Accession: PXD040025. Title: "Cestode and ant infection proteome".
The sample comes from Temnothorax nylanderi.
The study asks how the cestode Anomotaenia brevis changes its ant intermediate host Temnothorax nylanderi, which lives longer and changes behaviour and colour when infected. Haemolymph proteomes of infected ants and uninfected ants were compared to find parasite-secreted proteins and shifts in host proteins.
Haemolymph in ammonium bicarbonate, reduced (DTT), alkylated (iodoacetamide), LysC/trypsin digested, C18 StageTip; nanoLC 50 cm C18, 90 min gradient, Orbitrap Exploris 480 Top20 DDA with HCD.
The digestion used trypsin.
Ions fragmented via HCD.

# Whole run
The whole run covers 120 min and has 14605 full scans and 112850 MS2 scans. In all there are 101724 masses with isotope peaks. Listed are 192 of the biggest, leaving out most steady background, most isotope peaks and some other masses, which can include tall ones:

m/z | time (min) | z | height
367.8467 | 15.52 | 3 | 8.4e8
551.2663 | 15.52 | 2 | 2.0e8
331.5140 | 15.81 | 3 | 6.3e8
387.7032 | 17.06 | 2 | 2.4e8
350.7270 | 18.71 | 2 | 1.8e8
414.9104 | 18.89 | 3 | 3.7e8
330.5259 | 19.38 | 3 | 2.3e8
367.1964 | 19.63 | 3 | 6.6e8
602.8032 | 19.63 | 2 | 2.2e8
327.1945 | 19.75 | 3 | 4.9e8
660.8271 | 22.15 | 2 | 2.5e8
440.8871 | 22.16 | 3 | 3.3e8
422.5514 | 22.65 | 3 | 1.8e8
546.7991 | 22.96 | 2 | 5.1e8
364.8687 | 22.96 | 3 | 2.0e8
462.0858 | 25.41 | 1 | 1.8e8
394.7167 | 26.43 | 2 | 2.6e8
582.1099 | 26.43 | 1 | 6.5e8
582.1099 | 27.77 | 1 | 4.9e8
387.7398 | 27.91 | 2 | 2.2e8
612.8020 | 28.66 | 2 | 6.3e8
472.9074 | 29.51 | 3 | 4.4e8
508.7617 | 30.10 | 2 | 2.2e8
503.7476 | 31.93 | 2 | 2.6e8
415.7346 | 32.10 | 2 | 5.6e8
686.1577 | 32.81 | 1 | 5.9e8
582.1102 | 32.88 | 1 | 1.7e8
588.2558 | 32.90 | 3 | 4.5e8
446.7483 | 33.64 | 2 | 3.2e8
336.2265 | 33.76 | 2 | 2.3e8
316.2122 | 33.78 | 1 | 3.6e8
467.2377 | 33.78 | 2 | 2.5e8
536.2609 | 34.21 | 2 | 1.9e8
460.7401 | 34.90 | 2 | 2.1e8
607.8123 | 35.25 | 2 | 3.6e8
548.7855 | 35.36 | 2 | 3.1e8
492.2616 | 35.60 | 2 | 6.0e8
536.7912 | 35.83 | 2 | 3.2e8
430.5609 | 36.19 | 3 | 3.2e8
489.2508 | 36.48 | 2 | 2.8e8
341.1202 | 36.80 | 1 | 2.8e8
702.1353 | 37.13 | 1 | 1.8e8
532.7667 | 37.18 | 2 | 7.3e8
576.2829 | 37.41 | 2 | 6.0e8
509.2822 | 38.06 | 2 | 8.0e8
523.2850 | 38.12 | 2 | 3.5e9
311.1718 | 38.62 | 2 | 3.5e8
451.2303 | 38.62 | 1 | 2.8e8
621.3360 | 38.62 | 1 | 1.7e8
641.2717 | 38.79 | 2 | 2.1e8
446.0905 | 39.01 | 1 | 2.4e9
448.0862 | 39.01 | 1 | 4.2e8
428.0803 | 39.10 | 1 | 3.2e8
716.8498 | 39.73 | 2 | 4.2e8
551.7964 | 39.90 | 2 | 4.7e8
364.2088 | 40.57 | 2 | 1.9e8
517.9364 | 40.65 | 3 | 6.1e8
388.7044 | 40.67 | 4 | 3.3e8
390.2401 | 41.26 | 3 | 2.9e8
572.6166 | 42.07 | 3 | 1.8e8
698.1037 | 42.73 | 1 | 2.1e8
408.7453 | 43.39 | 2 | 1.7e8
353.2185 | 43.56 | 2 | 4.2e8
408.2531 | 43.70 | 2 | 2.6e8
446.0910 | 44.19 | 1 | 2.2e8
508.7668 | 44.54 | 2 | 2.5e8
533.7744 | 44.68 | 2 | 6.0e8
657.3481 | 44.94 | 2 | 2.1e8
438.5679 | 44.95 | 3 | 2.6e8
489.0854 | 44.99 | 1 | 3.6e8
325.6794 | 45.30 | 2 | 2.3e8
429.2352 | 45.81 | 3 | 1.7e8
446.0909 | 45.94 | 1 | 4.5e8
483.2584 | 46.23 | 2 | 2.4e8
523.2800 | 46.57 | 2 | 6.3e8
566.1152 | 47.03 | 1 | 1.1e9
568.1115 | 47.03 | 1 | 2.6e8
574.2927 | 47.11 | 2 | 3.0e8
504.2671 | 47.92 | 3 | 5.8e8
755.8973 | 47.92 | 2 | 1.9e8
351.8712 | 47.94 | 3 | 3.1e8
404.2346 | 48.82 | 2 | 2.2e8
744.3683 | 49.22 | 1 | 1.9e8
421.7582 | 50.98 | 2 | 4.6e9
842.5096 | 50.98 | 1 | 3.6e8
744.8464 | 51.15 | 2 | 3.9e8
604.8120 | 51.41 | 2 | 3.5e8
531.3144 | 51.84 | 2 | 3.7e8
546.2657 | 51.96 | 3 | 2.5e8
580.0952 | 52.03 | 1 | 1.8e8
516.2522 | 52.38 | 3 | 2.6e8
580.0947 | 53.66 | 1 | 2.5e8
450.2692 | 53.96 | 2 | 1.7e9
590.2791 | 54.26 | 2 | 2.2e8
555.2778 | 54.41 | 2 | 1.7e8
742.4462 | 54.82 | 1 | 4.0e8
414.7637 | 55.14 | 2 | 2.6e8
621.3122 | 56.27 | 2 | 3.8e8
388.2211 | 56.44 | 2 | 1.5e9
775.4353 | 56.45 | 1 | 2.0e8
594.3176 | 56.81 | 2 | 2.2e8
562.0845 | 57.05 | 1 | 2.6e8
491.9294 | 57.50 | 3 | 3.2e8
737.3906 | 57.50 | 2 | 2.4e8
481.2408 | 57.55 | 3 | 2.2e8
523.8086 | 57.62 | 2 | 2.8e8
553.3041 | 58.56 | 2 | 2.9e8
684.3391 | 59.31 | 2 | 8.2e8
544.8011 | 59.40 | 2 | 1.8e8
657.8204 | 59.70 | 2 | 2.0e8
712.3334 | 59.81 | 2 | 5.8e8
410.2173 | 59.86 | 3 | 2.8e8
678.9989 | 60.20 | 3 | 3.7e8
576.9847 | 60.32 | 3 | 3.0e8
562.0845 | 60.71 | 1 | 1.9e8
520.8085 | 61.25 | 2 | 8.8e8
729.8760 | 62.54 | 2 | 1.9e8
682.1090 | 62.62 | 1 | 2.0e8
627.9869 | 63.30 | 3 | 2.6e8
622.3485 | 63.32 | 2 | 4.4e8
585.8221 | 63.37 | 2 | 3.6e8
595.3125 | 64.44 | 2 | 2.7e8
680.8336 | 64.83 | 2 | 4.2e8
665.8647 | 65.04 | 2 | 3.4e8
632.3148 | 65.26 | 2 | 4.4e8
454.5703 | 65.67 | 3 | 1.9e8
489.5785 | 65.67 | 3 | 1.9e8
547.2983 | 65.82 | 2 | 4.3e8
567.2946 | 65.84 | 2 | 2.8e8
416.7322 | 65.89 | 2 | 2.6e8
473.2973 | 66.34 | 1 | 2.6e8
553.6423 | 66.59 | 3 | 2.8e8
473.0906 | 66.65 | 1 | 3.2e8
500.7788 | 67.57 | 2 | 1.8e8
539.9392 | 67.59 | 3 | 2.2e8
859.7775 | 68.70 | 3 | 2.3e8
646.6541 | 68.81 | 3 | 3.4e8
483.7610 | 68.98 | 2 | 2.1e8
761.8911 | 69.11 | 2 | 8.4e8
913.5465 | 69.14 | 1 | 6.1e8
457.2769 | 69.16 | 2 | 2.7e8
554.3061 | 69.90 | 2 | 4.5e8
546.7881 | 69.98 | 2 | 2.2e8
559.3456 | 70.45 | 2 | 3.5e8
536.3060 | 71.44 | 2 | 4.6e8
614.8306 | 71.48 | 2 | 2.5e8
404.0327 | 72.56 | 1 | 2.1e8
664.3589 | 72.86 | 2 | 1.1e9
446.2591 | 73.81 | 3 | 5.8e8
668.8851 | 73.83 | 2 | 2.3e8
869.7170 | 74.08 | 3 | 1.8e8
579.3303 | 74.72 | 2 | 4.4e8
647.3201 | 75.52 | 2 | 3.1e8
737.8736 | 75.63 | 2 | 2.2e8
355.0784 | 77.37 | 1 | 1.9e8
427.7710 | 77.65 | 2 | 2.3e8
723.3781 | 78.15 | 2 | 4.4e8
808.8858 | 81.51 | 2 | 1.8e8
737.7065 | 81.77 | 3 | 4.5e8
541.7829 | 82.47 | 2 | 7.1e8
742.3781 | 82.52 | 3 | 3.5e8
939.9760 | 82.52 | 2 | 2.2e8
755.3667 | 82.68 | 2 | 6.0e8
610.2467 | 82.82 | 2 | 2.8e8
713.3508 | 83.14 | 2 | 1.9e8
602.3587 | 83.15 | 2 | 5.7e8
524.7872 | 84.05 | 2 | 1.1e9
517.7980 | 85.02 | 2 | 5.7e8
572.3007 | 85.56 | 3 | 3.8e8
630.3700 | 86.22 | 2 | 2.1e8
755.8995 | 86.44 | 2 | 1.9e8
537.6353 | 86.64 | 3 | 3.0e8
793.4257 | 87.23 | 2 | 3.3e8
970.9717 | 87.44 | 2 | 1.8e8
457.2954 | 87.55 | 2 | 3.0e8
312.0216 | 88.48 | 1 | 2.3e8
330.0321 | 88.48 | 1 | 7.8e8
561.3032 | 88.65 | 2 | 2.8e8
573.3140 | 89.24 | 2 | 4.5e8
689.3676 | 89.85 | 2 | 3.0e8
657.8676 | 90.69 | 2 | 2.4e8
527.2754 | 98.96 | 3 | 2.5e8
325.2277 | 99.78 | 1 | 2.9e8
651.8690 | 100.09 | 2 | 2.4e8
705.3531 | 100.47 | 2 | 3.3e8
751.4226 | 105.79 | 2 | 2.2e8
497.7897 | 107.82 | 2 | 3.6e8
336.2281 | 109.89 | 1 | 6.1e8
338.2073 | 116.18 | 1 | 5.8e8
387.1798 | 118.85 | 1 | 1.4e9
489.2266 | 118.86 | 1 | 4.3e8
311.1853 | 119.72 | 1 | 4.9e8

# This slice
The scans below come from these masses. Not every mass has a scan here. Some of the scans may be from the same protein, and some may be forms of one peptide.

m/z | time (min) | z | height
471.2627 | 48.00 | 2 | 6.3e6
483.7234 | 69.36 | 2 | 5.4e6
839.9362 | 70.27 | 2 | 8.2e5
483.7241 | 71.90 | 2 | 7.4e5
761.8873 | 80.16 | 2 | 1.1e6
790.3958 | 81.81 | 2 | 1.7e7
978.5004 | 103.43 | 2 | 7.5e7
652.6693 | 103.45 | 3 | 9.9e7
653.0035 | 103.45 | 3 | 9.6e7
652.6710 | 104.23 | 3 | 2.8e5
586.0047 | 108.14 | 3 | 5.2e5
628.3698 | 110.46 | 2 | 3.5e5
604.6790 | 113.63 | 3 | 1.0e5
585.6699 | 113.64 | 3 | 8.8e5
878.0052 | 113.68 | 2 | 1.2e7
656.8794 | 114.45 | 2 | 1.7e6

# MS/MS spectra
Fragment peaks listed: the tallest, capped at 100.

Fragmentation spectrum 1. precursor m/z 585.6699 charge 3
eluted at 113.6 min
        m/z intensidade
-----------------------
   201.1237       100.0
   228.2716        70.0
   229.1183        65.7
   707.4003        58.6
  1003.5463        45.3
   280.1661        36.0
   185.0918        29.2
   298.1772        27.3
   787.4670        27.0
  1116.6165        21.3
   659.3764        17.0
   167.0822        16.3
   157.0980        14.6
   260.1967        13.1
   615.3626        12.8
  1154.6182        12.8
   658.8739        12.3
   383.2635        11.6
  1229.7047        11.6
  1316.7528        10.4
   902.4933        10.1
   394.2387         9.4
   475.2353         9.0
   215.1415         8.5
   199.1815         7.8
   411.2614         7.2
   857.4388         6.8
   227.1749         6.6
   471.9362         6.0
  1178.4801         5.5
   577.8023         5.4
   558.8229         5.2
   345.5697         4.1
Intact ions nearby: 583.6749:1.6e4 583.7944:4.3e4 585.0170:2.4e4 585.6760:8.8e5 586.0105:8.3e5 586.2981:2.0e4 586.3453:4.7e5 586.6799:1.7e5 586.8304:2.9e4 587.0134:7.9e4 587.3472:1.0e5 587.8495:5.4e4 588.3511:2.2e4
Candidate: DLIPSLITDLREELK, probability 0.99
Source protein: Apolipophorins (DBV15_00558, A0A4S2KSG0, Temnothorax longispinosus)
Fragment matches:
ion	m/z
y2	260.1967
y6	787.4670
y6++	394.2387
y7	902.4933
y8	1003.5463
y9	1116.6165
y9++	558.8229
y10	1229.7047
y10++	615.3626
y11	1316.7528
y11++	658.8739
y12++	707.4003
y12+++	471.9362
b2	229.1183
a2	201.1237
int. PS-CO	157.0980
int. PS-H2O	167.0822
int. PS	185.0918
int. LI-CO	199.1815
int. LI	227.1749
int. IPS-H2O	280.1661
int. IPS	298.1772
int. LIPS	411.2614
y11++ isotope	659.3764

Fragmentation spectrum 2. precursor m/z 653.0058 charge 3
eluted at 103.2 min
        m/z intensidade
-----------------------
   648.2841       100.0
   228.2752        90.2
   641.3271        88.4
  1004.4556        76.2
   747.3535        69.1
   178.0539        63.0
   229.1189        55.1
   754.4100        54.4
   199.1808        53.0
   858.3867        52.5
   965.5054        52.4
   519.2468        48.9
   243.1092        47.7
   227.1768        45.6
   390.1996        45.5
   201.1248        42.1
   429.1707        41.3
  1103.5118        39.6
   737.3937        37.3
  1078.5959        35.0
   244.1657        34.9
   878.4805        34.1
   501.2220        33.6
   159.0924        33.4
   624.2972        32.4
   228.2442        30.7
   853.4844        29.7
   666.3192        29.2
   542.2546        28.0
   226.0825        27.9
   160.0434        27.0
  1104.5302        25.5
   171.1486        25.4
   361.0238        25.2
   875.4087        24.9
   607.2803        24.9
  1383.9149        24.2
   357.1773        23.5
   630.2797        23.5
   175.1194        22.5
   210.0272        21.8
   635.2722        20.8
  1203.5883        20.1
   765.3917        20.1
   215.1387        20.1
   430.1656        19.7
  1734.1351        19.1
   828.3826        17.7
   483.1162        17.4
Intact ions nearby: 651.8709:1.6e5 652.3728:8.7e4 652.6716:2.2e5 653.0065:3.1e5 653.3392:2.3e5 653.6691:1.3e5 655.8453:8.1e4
Candidate: NQADIVLVVEQVQ[+0.9840]ENEK as its M+1 isotope, probability 0.90
Source protein: Apolipophorins (DBV15_00558, A0A4S2KSG0, Temnothorax longispinosus)
Fragment matches:
ion	m/z
y3	390.1996
y4	519.2468
y5	648.2841
y6	747.3535
y7	875.4087
y8	1004.4556
b2	243.1092
b4	429.1707
b5	542.2546
b6	641.3271
b7	754.4100
b8	853.4844
y5-H2O	630.2797
y7-NH3	858.3867
b2-NH3	226.0825
b6-NH3	624.2972
int. DI-CO	201.1248
int. DI	229.1189
int. VEQ	357.1773

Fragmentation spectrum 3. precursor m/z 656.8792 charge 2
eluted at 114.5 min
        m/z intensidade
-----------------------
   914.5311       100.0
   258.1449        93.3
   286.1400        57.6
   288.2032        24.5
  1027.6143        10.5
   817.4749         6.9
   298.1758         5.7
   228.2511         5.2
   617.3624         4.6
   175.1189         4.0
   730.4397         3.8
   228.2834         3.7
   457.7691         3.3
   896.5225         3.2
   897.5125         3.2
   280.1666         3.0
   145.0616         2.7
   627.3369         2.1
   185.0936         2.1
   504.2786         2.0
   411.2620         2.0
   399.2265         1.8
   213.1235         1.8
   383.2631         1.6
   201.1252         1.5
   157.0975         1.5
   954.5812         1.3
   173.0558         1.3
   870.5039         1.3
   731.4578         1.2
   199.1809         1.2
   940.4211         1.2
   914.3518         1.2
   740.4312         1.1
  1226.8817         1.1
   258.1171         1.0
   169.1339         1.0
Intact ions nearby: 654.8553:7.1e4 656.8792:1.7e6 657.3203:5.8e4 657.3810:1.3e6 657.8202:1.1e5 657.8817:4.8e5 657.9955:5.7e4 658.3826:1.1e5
Candidate: [+57.0215]-DLIPSLITDLR, probability 0.75 or D[+57.0215]LIPSLITDLR, probability 0.10
Source protein: Apolipophorins (DBV15_00558, A0A4S2KSG0, Temnothorax longispinosus)
Fragment matches (top candidate):
ion	m/z
y1	175.1189
y2	288.2032
y4	504.2786
y5	617.3624
y6	730.4397
y7	817.4749
y8	914.5311
y8++	457.7691
y9	1027.6143
b1	173.0558
b2	286.1400
b3	399.2265
y8-H2O	896.5225
y8-NH3	897.5125
a1	145.0616
a2	258.1449
int. PS-CO	157.0975
int. PS	185.0936
int. SL	201.1252
int. IPS-H2O	280.1666
int. IPS	298.1758
int. LIPS	411.2620
int. PSLITD	627.3369

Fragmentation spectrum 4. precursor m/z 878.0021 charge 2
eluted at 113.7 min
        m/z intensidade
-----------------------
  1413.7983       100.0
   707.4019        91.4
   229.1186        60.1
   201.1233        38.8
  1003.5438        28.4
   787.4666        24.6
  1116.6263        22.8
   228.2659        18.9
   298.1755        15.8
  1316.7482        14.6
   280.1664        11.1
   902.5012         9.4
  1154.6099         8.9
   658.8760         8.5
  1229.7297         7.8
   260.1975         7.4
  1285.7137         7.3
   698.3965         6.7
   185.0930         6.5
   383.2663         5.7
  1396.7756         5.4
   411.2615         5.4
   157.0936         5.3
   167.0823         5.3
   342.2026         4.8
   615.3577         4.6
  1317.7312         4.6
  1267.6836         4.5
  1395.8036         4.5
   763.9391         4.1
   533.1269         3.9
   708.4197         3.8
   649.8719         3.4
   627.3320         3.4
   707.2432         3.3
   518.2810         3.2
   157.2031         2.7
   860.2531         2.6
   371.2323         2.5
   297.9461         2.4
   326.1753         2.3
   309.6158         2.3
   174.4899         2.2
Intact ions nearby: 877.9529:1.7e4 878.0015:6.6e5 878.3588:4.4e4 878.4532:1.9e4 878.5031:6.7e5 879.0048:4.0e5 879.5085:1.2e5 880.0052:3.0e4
The same neutral mass as scan 1, in a different charge state and at about the same time. The peaks in common include that scan's y6, y7, y8, y9, y10++, y11, y11++ and y12++.
Candidate: DLIPSLITDLREELK, probability 0.99
Source protein: Apolipophorins (DBV15_00558, A0A4S2KSG0, Temnothorax longispinosus)
Fragment matches:
ion	m/z
y2	260.1975
y4	518.2810
y6	787.4666
y7	902.5012
y8	1003.5438
y9	1116.6263
y10++	615.3577
y11	1316.7482
y11++	658.8760
y12	1413.7983
y12++	707.4019
y13++	763.9391
b2	229.1186
b3	342.2026
y3-H2O	371.2323
y11-H2O++	649.8719
y12-NH3	1396.7756
y12-H2O++	698.3965
a2	201.1233
int. PS-H2O	167.0823
int. PS	185.0930
int. IPS-H2O	280.1664
int. IPS	298.1755
int. LIPS	411.2615
int. PSLITD	627.3320

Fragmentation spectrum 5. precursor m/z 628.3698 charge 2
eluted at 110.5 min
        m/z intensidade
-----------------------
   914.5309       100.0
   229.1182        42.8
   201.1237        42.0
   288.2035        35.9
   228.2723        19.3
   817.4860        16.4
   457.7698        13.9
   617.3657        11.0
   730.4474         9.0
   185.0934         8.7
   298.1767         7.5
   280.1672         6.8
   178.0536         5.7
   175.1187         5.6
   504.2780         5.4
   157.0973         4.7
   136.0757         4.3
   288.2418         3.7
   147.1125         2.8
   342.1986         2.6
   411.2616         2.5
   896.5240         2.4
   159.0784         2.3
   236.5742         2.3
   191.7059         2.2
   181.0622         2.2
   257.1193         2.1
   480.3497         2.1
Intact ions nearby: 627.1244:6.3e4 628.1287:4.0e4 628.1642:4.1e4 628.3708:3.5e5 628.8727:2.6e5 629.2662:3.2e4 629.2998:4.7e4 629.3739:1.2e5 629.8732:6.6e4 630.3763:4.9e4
Compared with scan 1, this peptide measures about 499.26 Da lighter. Recurring here: scan 1's b2. Moved by the same mass: scan 1's y6 to 288.2035 (y2 here), y8 to 504.2780 (y4 here), y9 to 617.3657 (y5 here), y10 to 730.4474 (y6 here), y11 to 817.4860 (y7 here).
Candidate: DLIPSLITDLR, probability 0.99
Source protein: Apolipophorins (DBV15_00558, A0A4S2KSG0, Temnothorax longispinosus)
Fragment matches:
ion	m/z
y1	175.1187
y2	288.2035
y4	504.2780
y5	617.3657
y6	730.4474
y7	817.4860
y8	914.5309
y8++	457.7698
b2	229.1182
b3	342.1986
y8-H2O	896.5240
a2	201.1237
int. PS-CO	157.0973
int. PS	185.0934
int. IPS-H2O	280.1672
int. IPS	298.1767
int. LIPS	411.2616

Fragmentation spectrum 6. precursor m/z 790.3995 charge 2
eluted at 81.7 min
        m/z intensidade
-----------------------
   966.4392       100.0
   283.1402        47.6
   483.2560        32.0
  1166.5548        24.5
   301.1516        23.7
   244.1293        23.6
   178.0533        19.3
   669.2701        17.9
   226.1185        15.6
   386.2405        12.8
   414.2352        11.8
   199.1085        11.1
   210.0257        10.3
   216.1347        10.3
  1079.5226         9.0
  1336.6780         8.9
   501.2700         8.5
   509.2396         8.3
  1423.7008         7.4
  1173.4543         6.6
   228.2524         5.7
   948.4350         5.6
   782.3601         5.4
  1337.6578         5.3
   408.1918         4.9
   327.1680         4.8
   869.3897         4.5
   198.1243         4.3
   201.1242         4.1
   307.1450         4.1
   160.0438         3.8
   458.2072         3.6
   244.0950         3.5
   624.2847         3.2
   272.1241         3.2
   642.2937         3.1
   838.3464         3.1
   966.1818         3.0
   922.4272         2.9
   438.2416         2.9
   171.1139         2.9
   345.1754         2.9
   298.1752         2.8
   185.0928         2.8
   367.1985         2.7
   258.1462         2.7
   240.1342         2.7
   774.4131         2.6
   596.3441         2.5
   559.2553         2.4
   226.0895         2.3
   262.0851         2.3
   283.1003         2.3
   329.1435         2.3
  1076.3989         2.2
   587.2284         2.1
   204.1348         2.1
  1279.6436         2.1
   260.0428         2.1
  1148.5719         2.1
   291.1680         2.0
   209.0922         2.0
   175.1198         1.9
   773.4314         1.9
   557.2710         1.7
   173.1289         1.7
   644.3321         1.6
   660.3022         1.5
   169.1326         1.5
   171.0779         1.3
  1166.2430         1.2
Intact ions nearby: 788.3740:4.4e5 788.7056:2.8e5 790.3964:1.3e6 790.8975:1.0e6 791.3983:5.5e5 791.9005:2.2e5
Candidate: [+57.0215]-VSGISIPSIC[+57.0215]TTC[+57.0215]K, probability 0.90
Source protein: Apolipophorins (DBV15_00558, A0A4S2KSG0, Temnothorax longispinosus)
Fragment matches:
ion	m/z
y2	307.1450
y3	408.1918
y4	509.2396
y5	669.2701
y6	782.3601
y7	869.3897
y8	966.4392
y9	1079.5226
y10	1166.5548
y11	1279.6436
y12	1336.6780
y13	1423.7008
b2	244.1293
b3	301.1516
b4	414.2352
b5	501.2700
y8-H2O	948.4350
b2-H2O	226.1185
b3-H2O	283.1402
b5-H2O	483.2560
b6-H2O	596.3441
a2	216.1347
a4	386.2405
int. GI	171.1139
int. IS-CO	173.1289
int. PS	185.0928
int. IS	201.1242
int. SGI-H2O	240.1342
int. SGI	258.1462
int. C[+57.0215]T	262.0851
int. SIP	298.1752
int. SGIS	345.1754
int. PSIC[+57.0215]	458.2072
int. PSIC[+57.0215]T	559.2553
int. PSIC[+57.0215]TT	660.3022

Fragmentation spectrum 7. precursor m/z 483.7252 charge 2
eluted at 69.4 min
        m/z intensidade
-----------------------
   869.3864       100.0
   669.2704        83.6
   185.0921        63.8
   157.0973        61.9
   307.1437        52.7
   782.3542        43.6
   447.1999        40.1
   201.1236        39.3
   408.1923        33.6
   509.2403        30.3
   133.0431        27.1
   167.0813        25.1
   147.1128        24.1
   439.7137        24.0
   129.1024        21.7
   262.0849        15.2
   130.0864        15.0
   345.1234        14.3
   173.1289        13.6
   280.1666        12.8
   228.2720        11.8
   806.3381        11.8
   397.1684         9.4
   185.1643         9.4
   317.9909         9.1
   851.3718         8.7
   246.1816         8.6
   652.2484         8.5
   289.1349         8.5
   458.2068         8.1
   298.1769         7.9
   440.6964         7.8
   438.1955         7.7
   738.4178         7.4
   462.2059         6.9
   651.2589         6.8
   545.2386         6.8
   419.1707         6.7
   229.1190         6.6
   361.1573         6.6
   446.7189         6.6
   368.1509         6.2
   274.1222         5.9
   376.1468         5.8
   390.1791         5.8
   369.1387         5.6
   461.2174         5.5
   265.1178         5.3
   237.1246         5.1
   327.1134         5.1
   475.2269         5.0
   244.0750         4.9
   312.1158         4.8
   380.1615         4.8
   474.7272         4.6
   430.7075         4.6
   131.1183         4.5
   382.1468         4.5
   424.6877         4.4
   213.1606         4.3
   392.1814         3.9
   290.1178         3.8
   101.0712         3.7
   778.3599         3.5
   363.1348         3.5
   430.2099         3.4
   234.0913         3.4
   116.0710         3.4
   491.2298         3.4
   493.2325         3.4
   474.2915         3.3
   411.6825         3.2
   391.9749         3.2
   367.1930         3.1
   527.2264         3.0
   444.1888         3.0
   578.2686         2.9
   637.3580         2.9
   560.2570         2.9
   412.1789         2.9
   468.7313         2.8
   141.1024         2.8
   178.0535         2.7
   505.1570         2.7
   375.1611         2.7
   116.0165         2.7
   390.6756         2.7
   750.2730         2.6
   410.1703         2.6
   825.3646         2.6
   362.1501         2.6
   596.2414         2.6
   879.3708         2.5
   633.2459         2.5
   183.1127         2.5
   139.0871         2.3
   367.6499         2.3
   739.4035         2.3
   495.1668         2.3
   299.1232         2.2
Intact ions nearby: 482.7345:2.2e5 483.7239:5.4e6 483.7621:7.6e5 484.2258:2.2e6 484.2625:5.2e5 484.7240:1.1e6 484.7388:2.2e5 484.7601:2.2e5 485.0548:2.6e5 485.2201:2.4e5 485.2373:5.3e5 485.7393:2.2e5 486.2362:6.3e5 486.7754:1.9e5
Against scan 6, this peptide measures about 613.35 Da lighter. Shared peaks include that scan's y2, y3, y4, y5, y6 and y7.
Candidate: PSIC[+57.0215]TTC[+57.0215]K, probability 0.99
Source protein: Apolipophorins (DBV15_00558, A0A4S2KSG0, Temnothorax longispinosus)
Fragment matches:
ion	m/z
y1	147.1128
y2	307.1437
y3	408.1923
y4	509.2403
y5	669.2704
y6	782.3542
y7	869.3864
b2	185.0921
b3	298.1769
b4	458.2068
y1-H2O	129.1024
y1-NH3	130.0864
y2-H2O	289.1349
y2-NH3	290.1178
y3-H2O	390.1791
y4-H2O	491.2298
y5-H2O	651.2589
y5-NH3	652.2484
y7-H2O	851.3718
b2-H2O	167.0813
b3-H2O	280.1666
a2	157.0973
a4	430.2099
int. SI-CO	173.1289
int. SI-H2O	183.1127
int. SI	201.1236
int. C[+57.0215]T-CO	234.0913
int. C[+57.0215]T-H2O	244.0750
int. C[+57.0215]T	262.0849
int. IC[+57.0215]	274.1222
int. C[+57.0215]TT-H2O	345.1234
int. SIC[+57.0215]	361.1573
int. C[+57.0215]TT	363.1348
Imm-C(cam)	133.0431

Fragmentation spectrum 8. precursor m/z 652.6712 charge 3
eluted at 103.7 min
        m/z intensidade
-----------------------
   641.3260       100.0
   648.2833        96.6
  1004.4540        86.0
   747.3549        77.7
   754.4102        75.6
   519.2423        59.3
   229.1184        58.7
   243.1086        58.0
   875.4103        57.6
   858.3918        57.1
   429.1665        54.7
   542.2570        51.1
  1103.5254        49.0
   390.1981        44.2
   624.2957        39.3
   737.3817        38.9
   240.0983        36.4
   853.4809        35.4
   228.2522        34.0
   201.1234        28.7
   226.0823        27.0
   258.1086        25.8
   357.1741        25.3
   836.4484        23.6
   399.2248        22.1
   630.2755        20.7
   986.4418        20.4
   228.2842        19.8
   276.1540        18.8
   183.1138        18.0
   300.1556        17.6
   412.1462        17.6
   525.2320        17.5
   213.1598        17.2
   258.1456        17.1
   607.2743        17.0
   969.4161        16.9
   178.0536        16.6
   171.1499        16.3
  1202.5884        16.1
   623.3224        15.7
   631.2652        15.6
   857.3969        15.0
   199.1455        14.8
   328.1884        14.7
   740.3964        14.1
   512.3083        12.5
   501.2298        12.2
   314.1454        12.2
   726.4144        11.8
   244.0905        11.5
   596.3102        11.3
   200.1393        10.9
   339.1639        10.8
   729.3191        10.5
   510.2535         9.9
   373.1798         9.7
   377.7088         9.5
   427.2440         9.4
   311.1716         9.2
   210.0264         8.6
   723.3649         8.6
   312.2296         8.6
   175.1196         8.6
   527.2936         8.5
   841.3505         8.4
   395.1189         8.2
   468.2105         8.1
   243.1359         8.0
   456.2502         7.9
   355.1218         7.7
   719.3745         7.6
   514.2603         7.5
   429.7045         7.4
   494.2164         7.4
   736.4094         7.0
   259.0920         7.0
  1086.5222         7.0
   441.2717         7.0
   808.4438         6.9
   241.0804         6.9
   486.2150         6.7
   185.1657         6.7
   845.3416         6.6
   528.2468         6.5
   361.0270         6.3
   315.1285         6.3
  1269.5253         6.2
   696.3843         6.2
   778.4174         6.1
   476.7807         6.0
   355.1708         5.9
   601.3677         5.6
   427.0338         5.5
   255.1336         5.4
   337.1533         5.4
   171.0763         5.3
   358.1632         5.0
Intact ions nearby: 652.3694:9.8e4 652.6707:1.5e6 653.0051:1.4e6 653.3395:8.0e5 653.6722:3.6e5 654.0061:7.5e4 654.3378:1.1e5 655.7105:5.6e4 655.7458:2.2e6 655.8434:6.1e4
Candidate: NQADIVLVVEQVQ[+0.9840]ENEK, probability 0.99
Source protein: Apolipophorins (DBV15_00558, A0A4S2KSG0, Temnothorax longispinosus)
Fragment matches:
ion	m/z
y2	276.1540
y3	390.1981
y4	519.2423
y5	648.2833
y6	747.3549
y7	875.4103
y8	1004.4540
y9	1103.5254
y10	1202.5884
b2	243.1086
b3	314.1454
b5	542.2570
b6	641.3260
b7	754.4102
b8	853.4809
y2-H2O	258.1456
y4-H2O	501.2298
y5-H2O	630.2755
y7-H2O	857.3969
y7-NH3	858.3918
y8-H2O	986.4418
y8-NH3++	494.2164
b2-NH3	226.0823
b4-NH3	412.1462
b5-NH3	525.2320
b6-NH3	624.2957
b7-NH3	737.3817
b8-NH3	836.4484
a5	514.2603
a7	726.4144
int. VV-CO	171.1499
int. IV-CO	185.1657
int. VV	199.1455
int. DI-CO	201.1234
int. IV	213.1598
int. DI	229.1184
int. EQ-H2O	240.0983
int. Q[+0.9840]E-H2O	241.0804
int. EN	244.0905
int. EQ	258.1086
int. Q[+0.9840]E	259.0920
int. ADI	300.1556
int. VLV	312.2296
int. QAD	315.1285
int. DIV	328.1884
int. VEQ-H2O	339.1639
int. VEQ	357.1741
int. VQ[+0.9840]E	358.1632
int. ADIV	399.2248
int. DIVL	441.2717

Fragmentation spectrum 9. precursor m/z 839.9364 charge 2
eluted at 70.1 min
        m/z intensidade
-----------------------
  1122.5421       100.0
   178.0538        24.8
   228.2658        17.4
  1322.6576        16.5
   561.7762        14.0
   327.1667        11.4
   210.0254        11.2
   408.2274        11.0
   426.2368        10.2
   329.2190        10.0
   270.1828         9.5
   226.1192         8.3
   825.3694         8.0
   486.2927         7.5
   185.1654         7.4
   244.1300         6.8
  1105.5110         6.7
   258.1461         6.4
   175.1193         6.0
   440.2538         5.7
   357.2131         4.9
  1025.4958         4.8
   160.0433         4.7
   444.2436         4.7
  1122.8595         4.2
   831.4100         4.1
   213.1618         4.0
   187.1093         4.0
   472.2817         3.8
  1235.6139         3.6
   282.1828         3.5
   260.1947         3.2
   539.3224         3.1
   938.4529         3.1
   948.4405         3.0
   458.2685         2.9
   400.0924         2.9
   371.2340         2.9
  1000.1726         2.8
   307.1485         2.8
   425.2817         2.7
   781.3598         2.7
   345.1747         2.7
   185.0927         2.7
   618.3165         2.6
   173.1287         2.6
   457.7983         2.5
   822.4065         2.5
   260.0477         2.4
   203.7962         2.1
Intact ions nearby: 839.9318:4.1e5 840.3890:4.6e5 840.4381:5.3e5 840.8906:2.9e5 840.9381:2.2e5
Candidate: VSGISIPSIC[+57.0215]TTC[+57.0215]KVG, probability 0.90
Source protein: Apolipophorins (DBV15_00558, A0A4S2KSG0, Temnothorax longispinosus)
Fragment matches:
ion	m/z
y7	825.3694
y8	938.4529
y9	1025.4958
y10	1122.5421
y10++	561.7762
y11	1235.6139
y11++	618.3165
y12	1322.6576
b2	187.1093
b3	244.1300
b4	357.2131
b5	444.2436
y10-NH3	1105.5110
b3-H2O	226.1192
b5-H2O	426.2368
b6-H2O	539.3224
a4	329.2190
precursor-NH3++	831.4100
int. PS	185.0927
int. SGI	258.1461
int. GISI	371.2340

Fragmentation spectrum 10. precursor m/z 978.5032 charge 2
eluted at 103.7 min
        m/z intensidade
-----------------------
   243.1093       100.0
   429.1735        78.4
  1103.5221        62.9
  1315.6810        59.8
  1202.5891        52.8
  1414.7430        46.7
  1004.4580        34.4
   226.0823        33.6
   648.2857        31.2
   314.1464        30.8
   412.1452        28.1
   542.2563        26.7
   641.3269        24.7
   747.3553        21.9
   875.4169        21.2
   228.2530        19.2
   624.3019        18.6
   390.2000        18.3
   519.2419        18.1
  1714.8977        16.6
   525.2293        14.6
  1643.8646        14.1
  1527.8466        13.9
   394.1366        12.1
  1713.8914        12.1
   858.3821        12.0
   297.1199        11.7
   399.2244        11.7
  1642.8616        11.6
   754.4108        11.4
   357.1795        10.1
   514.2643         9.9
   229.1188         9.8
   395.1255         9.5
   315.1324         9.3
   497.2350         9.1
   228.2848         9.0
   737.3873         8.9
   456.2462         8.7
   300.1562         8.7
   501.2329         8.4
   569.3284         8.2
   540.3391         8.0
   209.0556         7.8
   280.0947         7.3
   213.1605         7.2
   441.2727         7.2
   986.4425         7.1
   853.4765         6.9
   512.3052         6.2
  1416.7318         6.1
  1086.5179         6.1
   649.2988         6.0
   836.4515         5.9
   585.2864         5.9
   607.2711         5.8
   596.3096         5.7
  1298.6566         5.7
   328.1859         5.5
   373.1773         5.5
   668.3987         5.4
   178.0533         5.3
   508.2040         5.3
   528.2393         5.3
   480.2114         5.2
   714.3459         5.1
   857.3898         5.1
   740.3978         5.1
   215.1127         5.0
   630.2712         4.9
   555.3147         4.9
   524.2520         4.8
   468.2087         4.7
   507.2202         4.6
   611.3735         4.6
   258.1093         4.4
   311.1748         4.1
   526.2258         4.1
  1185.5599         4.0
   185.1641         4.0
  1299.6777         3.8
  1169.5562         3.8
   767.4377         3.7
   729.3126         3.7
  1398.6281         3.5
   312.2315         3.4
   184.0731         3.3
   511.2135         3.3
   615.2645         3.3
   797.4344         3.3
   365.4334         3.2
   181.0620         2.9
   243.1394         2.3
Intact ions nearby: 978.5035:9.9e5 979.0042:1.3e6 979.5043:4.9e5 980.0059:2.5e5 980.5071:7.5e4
Same neutral mass as scan 8, at another charge and at about the same time. Recurring here: that scan's y3, y4, y5, y6, y7, y8, y9 and y10.
Candidate: NQADIVLVVEQVQ[+0.9840]ENEK, probability 0.99
Source protein: Apolipophorins (DBV15_00558, A0A4S2KSG0, Temnothorax longispinosus)
Fragment matches:
ion	m/z
y3	390.2000
y4	519.2419
y5	648.2857
y6	747.3553
y7	875.4169
y8	1004.4580
y9	1103.5221
y10	1202.5891
y11	1315.6810
y12	1414.7430
y13	1527.8466
y14	1642.8616
y15	1713.8914
b2	243.1093
b3	314.1464
b4	429.1735
b5	542.2563
b6	641.3269
b7	754.4108
b8	853.4765
y3-NH3	373.1773
y4-H2O	501.2329
y5-H2O	630.2712
y7-NH3	858.3821
y8-H2O	986.4425
y10-NH3	1185.5599
y11-NH3	1298.6566
b2-NH3	226.0823
b3-NH3	297.1199
b4-NH3	412.1452
b5-H2O	524.2520
b5-NH3	525.2293
b6-NH3	624.3019
b7-NH3	737.3873
b8-NH3	836.4515
a2	215.1127
a5	514.2643
int. IV-CO	185.1641
int. IV	213.1605
int. DI	229.1188
int. EQ	258.1093
int. ADI	300.1562
int. VLV	312.2315
int. QAD	315.1324
int. DIV	328.1859
int. VEQ	357.1795
int. ADIV	399.2244
int. DIVL	441.2727
int. VVEQ	456.2462
y14 isotope	1643.8646
y15 isotope	1714.8977

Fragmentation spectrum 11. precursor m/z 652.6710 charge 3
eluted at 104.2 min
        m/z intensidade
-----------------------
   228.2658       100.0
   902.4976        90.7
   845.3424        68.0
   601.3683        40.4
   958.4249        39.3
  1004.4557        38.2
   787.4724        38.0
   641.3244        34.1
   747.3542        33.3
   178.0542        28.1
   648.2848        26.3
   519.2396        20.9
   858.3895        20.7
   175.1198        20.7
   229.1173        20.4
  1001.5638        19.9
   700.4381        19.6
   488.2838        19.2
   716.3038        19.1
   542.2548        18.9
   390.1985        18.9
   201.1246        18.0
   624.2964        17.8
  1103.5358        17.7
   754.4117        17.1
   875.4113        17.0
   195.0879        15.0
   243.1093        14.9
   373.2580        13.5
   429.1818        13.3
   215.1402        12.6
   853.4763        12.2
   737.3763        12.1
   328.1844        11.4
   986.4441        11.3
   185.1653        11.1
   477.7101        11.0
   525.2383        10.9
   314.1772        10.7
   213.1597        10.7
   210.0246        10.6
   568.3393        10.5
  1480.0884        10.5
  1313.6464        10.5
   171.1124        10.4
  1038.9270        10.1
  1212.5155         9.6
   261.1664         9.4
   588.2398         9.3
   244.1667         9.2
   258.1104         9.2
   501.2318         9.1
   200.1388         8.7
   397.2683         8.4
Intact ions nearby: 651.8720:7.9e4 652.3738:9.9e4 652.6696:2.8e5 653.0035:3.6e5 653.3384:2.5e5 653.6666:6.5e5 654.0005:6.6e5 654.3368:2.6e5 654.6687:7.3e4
The same precursor as scan 8. Shared peaks include that scan's b7, b8, y3, y4, y5, y6, y7 and y8.
Candidate: NQADIVLVVEQVQ[+0.9840]ENEK, probability 0.99
Source protein: Apolipophorins (DBV15_00558, A0A4S2KSG0, Temnothorax longispinosus)
Fragment matches:
ion	m/z
y3	390.1985
y4	519.2396
y5	648.2848
y6	747.3542
y7	875.4113
y8	1004.4557
b2	243.1093
b5	542.2548
b6	641.3244
b7	754.4117
b8	853.4763
y4-H2O	501.2318
y7-NH3	858.3895
y8-H2O	986.4441
b6-NH3	624.2964
b7-NH3	737.3763
int. DIV	328.1844

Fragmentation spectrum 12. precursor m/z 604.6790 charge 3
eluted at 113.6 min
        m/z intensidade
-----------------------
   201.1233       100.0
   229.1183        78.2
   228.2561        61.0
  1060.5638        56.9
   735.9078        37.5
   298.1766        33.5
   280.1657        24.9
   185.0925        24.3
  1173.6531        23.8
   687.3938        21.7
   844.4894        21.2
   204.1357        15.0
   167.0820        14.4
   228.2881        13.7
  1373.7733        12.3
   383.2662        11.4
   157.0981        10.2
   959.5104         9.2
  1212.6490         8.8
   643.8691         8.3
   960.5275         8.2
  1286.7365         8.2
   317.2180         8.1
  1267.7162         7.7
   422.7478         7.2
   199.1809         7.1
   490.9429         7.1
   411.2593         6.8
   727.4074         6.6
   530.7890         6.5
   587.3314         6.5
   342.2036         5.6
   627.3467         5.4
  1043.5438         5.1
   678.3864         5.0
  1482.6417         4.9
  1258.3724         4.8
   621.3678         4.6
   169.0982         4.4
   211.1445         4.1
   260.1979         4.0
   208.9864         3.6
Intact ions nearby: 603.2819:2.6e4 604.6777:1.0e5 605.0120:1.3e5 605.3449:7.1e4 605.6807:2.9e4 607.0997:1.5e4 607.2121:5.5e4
Relative to scan 4, this peptide measures about 57.03 Da heavier. The peaks in common include scan 4's b2 and b3. Shifted by that mass: scan 4's y2 to 317.2180, y6 to 844.4894, y7 to 959.5104, y8 to 1060.5638, y9 to 1173.6531.
Candidate: DLIPSLITDLREELK[+57.0215], probability 0.60 or DLIPSLITDLRE[+57.0215]ELK, probability 0.05 or DLIPSLITDLREE[+57.0215]LK, probability 0.05
Source protein: Apolipophorins (DBV15_00558, A0A4S2KSG0, Temnothorax longispinosus), if the peptide is right
Fragment matches (top candidate):
ion	m/z
y1	204.1357
y2	317.2180
y6	844.4894
y6++	422.7478
y7	959.5104
y8	1060.5638
y8++	530.7890
y9	1173.6531
y9++	587.3314
y10	1286.7365
y10++	643.8691
y11	1373.7733
y11++	687.3938
y12++	735.9078
y12+++	490.9429
b2	229.1183
b3	342.2036
y8-NH3	1043.5438
y11-H2O++	678.3864
y12-NH3++	727.4074
b6-H2O	621.3678
a2	201.1233
int. PS-CO	157.0981
int. PS-H2O	167.0820
int. PS	185.0925
int. IP	211.1445
int. IPS-H2O	280.1657
int. IPS	298.1766
int. LIPS	411.2593

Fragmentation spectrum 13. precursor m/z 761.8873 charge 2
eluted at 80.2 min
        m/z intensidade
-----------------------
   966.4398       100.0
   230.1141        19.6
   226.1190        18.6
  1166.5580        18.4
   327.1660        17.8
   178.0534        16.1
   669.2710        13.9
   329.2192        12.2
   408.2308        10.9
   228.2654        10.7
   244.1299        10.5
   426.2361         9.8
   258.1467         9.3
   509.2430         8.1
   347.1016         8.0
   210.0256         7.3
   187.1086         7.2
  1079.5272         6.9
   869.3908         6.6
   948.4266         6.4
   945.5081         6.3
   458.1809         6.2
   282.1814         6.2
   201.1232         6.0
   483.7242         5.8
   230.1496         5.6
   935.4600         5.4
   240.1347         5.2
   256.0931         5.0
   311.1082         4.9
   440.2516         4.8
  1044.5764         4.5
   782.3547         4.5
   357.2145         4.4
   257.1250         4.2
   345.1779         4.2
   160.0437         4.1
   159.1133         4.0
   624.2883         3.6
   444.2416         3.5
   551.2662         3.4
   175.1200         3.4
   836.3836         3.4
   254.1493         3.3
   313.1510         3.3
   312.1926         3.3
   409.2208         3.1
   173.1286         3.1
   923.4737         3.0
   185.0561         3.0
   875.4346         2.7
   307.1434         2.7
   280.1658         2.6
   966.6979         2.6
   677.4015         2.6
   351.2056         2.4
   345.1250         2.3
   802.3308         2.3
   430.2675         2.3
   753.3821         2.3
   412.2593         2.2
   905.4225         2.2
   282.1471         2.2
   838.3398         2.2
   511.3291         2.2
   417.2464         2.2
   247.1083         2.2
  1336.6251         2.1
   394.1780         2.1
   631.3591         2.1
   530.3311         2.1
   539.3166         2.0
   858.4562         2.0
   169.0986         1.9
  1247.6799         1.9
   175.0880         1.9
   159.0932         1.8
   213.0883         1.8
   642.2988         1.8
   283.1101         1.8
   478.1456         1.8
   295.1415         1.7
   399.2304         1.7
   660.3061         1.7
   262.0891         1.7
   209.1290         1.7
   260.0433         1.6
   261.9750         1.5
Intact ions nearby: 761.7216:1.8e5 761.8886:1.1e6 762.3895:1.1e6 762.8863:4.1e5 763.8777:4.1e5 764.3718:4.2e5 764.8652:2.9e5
Against scan 6, this peptide measures about 57.02 Da lighter. Recurring here: that scan's y2, y4, y5, y6, y7, y8, y9 and y10. Moved by the same mass: scan 6's b2 to 187.1086, b3 to 244.1299, b4 to 357.2145, b5 to 444.2416.
Candidate: VSGISIPSIC[+57.0215]TTC[+57.0215]K, probability 0.99
Source protein: Apolipophorins (DBV15_00558, A0A4S2KSG0, Temnothorax longispinosus)
Fragment matches:
ion	m/z
y2	307.1434
y4	509.2430
y5	669.2710
y6	782.3547
y7	869.3908
y8	966.4398
y8++	483.7242
y9	1079.5272
y10	1166.5580
b2	187.1086
b3	244.1299
b4	357.2145
b5	444.2416
y8-H2O	948.4266
b2-H2O	169.0986
b3-H2O	226.1190
b5-H2O	426.2361
b6-H2O	539.3166
a2	159.1133
a4	329.2192
int. IS-CO	173.1286
int. IS	201.1232
int. SGI-H2O	240.1347
int. SGI	258.1467
int. SGIS	345.1779
int. PSIC[+57.0215]TT	660.3061

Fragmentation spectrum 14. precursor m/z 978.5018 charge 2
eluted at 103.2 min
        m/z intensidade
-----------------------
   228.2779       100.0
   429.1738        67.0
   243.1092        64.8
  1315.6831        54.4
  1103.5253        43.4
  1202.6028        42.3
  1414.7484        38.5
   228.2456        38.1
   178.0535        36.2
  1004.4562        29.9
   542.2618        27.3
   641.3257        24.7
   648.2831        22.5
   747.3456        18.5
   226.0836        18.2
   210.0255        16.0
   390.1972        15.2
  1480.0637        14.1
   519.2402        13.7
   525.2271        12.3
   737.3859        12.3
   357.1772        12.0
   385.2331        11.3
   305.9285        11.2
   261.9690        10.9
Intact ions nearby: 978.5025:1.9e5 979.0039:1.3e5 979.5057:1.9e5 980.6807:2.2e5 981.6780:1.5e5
Same neutral mass as scan 11, at another charge. Shared peaks include that scan's b2, b5, b6, y3, y4, y5, y6 and y8.
Candidate: NQADIVLVVEQVQ[+0.9840]ENEK, probability 0.98
Source protein: Apolipophorins (DBV15_00558, A0A4S2KSG0, Temnothorax longispinosus)
Fragment matches:
ion	m/z
y3	390.1972
y4	519.2402
y5	648.2831
y6	747.3456
y8	1004.4562
y9	1103.5253
y10	1202.6028
y11	1315.6831
y12	1414.7484
b2	243.1092
b4	429.1738
b5	542.2618
b6	641.3257
b2-NH3	226.0836
b5-NH3	525.2271
b7-NH3	737.3859
int. VEQ	357.1772

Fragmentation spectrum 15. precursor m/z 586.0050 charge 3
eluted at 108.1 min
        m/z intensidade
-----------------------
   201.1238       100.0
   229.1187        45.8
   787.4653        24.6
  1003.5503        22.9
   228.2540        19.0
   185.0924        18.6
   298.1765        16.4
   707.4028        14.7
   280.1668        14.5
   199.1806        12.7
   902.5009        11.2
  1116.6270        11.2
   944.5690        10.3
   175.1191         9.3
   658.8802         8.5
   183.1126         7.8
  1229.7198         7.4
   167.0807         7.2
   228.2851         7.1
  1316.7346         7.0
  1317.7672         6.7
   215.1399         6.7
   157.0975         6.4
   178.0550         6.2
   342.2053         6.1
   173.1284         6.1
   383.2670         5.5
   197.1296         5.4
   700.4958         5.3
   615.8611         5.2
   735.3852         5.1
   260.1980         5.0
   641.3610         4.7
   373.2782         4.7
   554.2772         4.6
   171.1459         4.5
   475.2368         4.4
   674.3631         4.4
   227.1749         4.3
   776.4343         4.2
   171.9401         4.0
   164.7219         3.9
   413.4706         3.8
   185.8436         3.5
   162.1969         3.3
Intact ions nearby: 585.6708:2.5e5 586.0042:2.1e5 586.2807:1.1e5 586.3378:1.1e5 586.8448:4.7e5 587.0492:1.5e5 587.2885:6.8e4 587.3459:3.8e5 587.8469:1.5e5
Candidate: DLIPSLITDLREELK as its M+1 isotope, probability 0.99
Source protein: Apolipophorins (DBV15_00558, A0A4S2KSG0, Temnothorax longispinosus)
Fragment matches:
ion	m/z
y2	260.1980
y6	787.4653
y7	902.5009
y8	1003.5503
y9	1116.6270
y10	1229.7198
y11	1316.7346
y11++	658.8802
y12++	707.4028
b2	229.1187
b3	342.2053
a2	201.1238
int. PS-CO	157.0975
int. PS-H2O	167.0807
int. PS	185.0924
int. IT-H2O	197.1296
int. LI-CO	199.1806
int. IT	215.1399
int. LI	227.1749
int. IPS-H2O	280.1668
int. IPS	298.1765

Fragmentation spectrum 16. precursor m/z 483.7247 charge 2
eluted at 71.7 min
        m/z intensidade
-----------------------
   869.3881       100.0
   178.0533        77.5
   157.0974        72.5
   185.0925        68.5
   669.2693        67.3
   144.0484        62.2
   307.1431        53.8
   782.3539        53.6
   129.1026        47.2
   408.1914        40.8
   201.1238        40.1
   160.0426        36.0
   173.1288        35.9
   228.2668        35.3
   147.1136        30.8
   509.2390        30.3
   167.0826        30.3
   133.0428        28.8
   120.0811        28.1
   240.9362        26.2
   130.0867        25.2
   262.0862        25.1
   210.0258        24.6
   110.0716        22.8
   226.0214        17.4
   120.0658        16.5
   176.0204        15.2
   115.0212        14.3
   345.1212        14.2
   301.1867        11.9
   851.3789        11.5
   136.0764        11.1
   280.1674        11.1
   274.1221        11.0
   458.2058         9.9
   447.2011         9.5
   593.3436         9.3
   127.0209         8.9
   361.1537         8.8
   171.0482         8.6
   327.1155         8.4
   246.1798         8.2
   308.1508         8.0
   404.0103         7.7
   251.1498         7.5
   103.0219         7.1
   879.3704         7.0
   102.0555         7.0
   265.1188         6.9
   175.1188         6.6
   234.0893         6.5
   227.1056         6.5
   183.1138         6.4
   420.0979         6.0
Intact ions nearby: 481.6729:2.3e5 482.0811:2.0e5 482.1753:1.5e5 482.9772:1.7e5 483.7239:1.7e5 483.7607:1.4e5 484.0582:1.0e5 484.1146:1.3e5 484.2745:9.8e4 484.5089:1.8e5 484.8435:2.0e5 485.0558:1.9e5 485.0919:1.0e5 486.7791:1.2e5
The same precursor as scan 7, but 2 min later. Shared peaks include scan 7's b4, y1, y2, y3, y4, y5, y6 and y7.
Candidate: PSIC[+57.0215]TTC[+57.0215]K, probability 0.99
Source protein: Apolipophorins (DBV15_00558, A0A4S2KSG0, Temnothorax longispinosus)
Fragment matches:
ion	m/z
y1	147.1136
y2	307.1431
y3	408.1914
y4	509.2390
y5	669.2693
y6	782.3539
y7	869.3881
b2	185.0925
b4	458.2058
y1-H2O	129.1026
y1-NH3	130.0867
y7-H2O	851.3789
b2-H2O	167.0826
b3-H2O	280.1674
a2	157.0974
int. SI-CO	173.1288
int. SI-H2O	183.1138
int. SI	201.1238
int. C[+57.0215]T-CO	234.0893
int. C[+57.0215]T	262.0862
int. IC[+57.0215]	274.1221
int. SIC[+57.0215]	361.1537
Imm-C(cam)	133.0428

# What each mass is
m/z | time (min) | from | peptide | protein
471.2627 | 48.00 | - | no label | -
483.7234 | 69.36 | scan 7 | PSIC[+57.0215]TTC[+57.0215]K | Apolipophorins (A0A4S2KSG0)
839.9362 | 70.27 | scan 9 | VSGISIPSIC[+57.0215]TTC[+57.0215]KVG | Apolipophorins (A0A4S2KSG0)
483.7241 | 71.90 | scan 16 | PSIC[+57.0215]TTC[+57.0215]K | Apolipophorins (A0A4S2KSG0)
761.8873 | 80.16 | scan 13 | VSGISIPSIC[+57.0215]TTC[+57.0215]K | Apolipophorins (A0A4S2KSG0)
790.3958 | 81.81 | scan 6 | [+57.0215]-VSGISIPSIC[+57.0215]TTC[+57.0215]K | Apolipophorins (A0A4S2KSG0)
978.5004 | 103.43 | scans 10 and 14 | NQADIVLVVEQVQ[+0.9840]ENEK | Apolipophorins (A0A4S2KSG0)
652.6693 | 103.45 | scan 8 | NQADIVLVVEQVQ[+0.9840]ENEK | Apolipophorins (A0A4S2KSG0)
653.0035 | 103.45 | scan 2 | NQADIVLVVEQVQ[+0.9840]ENEK as its M+1 isotope | Apolipophorins (A0A4S2KSG0)
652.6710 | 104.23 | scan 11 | NQADIVLVVEQVQ[+0.9840]ENEK | Apolipophorins (A0A4S2KSG0)
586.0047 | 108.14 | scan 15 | DLIPSLITDLREELK as its M+1 isotope | Apolipophorins (A0A4S2KSG0)
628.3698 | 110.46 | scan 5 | DLIPSLITDLR | Apolipophorins (A0A4S2KSG0)
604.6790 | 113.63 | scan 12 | DLIPSLITDLREELK[+57.0215] (uncertain) | Apolipophorins (A0A4S2KSG0), if the peptide is right
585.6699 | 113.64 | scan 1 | DLIPSLITDLREELK | Apolipophorins (A0A4S2KSG0)
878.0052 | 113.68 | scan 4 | DLIPSLITDLREELK | Apolipophorins (A0A4S2KSG0)
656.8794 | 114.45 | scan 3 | [+57.0215]-DLIPSLITDLR (site uncertain) | Apolipophorins (A0A4S2KSG0)

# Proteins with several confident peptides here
- Scans 1, 2, 3, 4, 5, 6, 7, 8, 9, 10, 11, 13, 14, 15 and 16: 6 peptides of Apolipophorins (DBV15_00558, A0A4S2KSG0, Temnothorax longispinosus). These scans cover residues 3097-3112, 3129-3145 and 3149-3163 of its 3437 residues. Scan 12 may belong here too.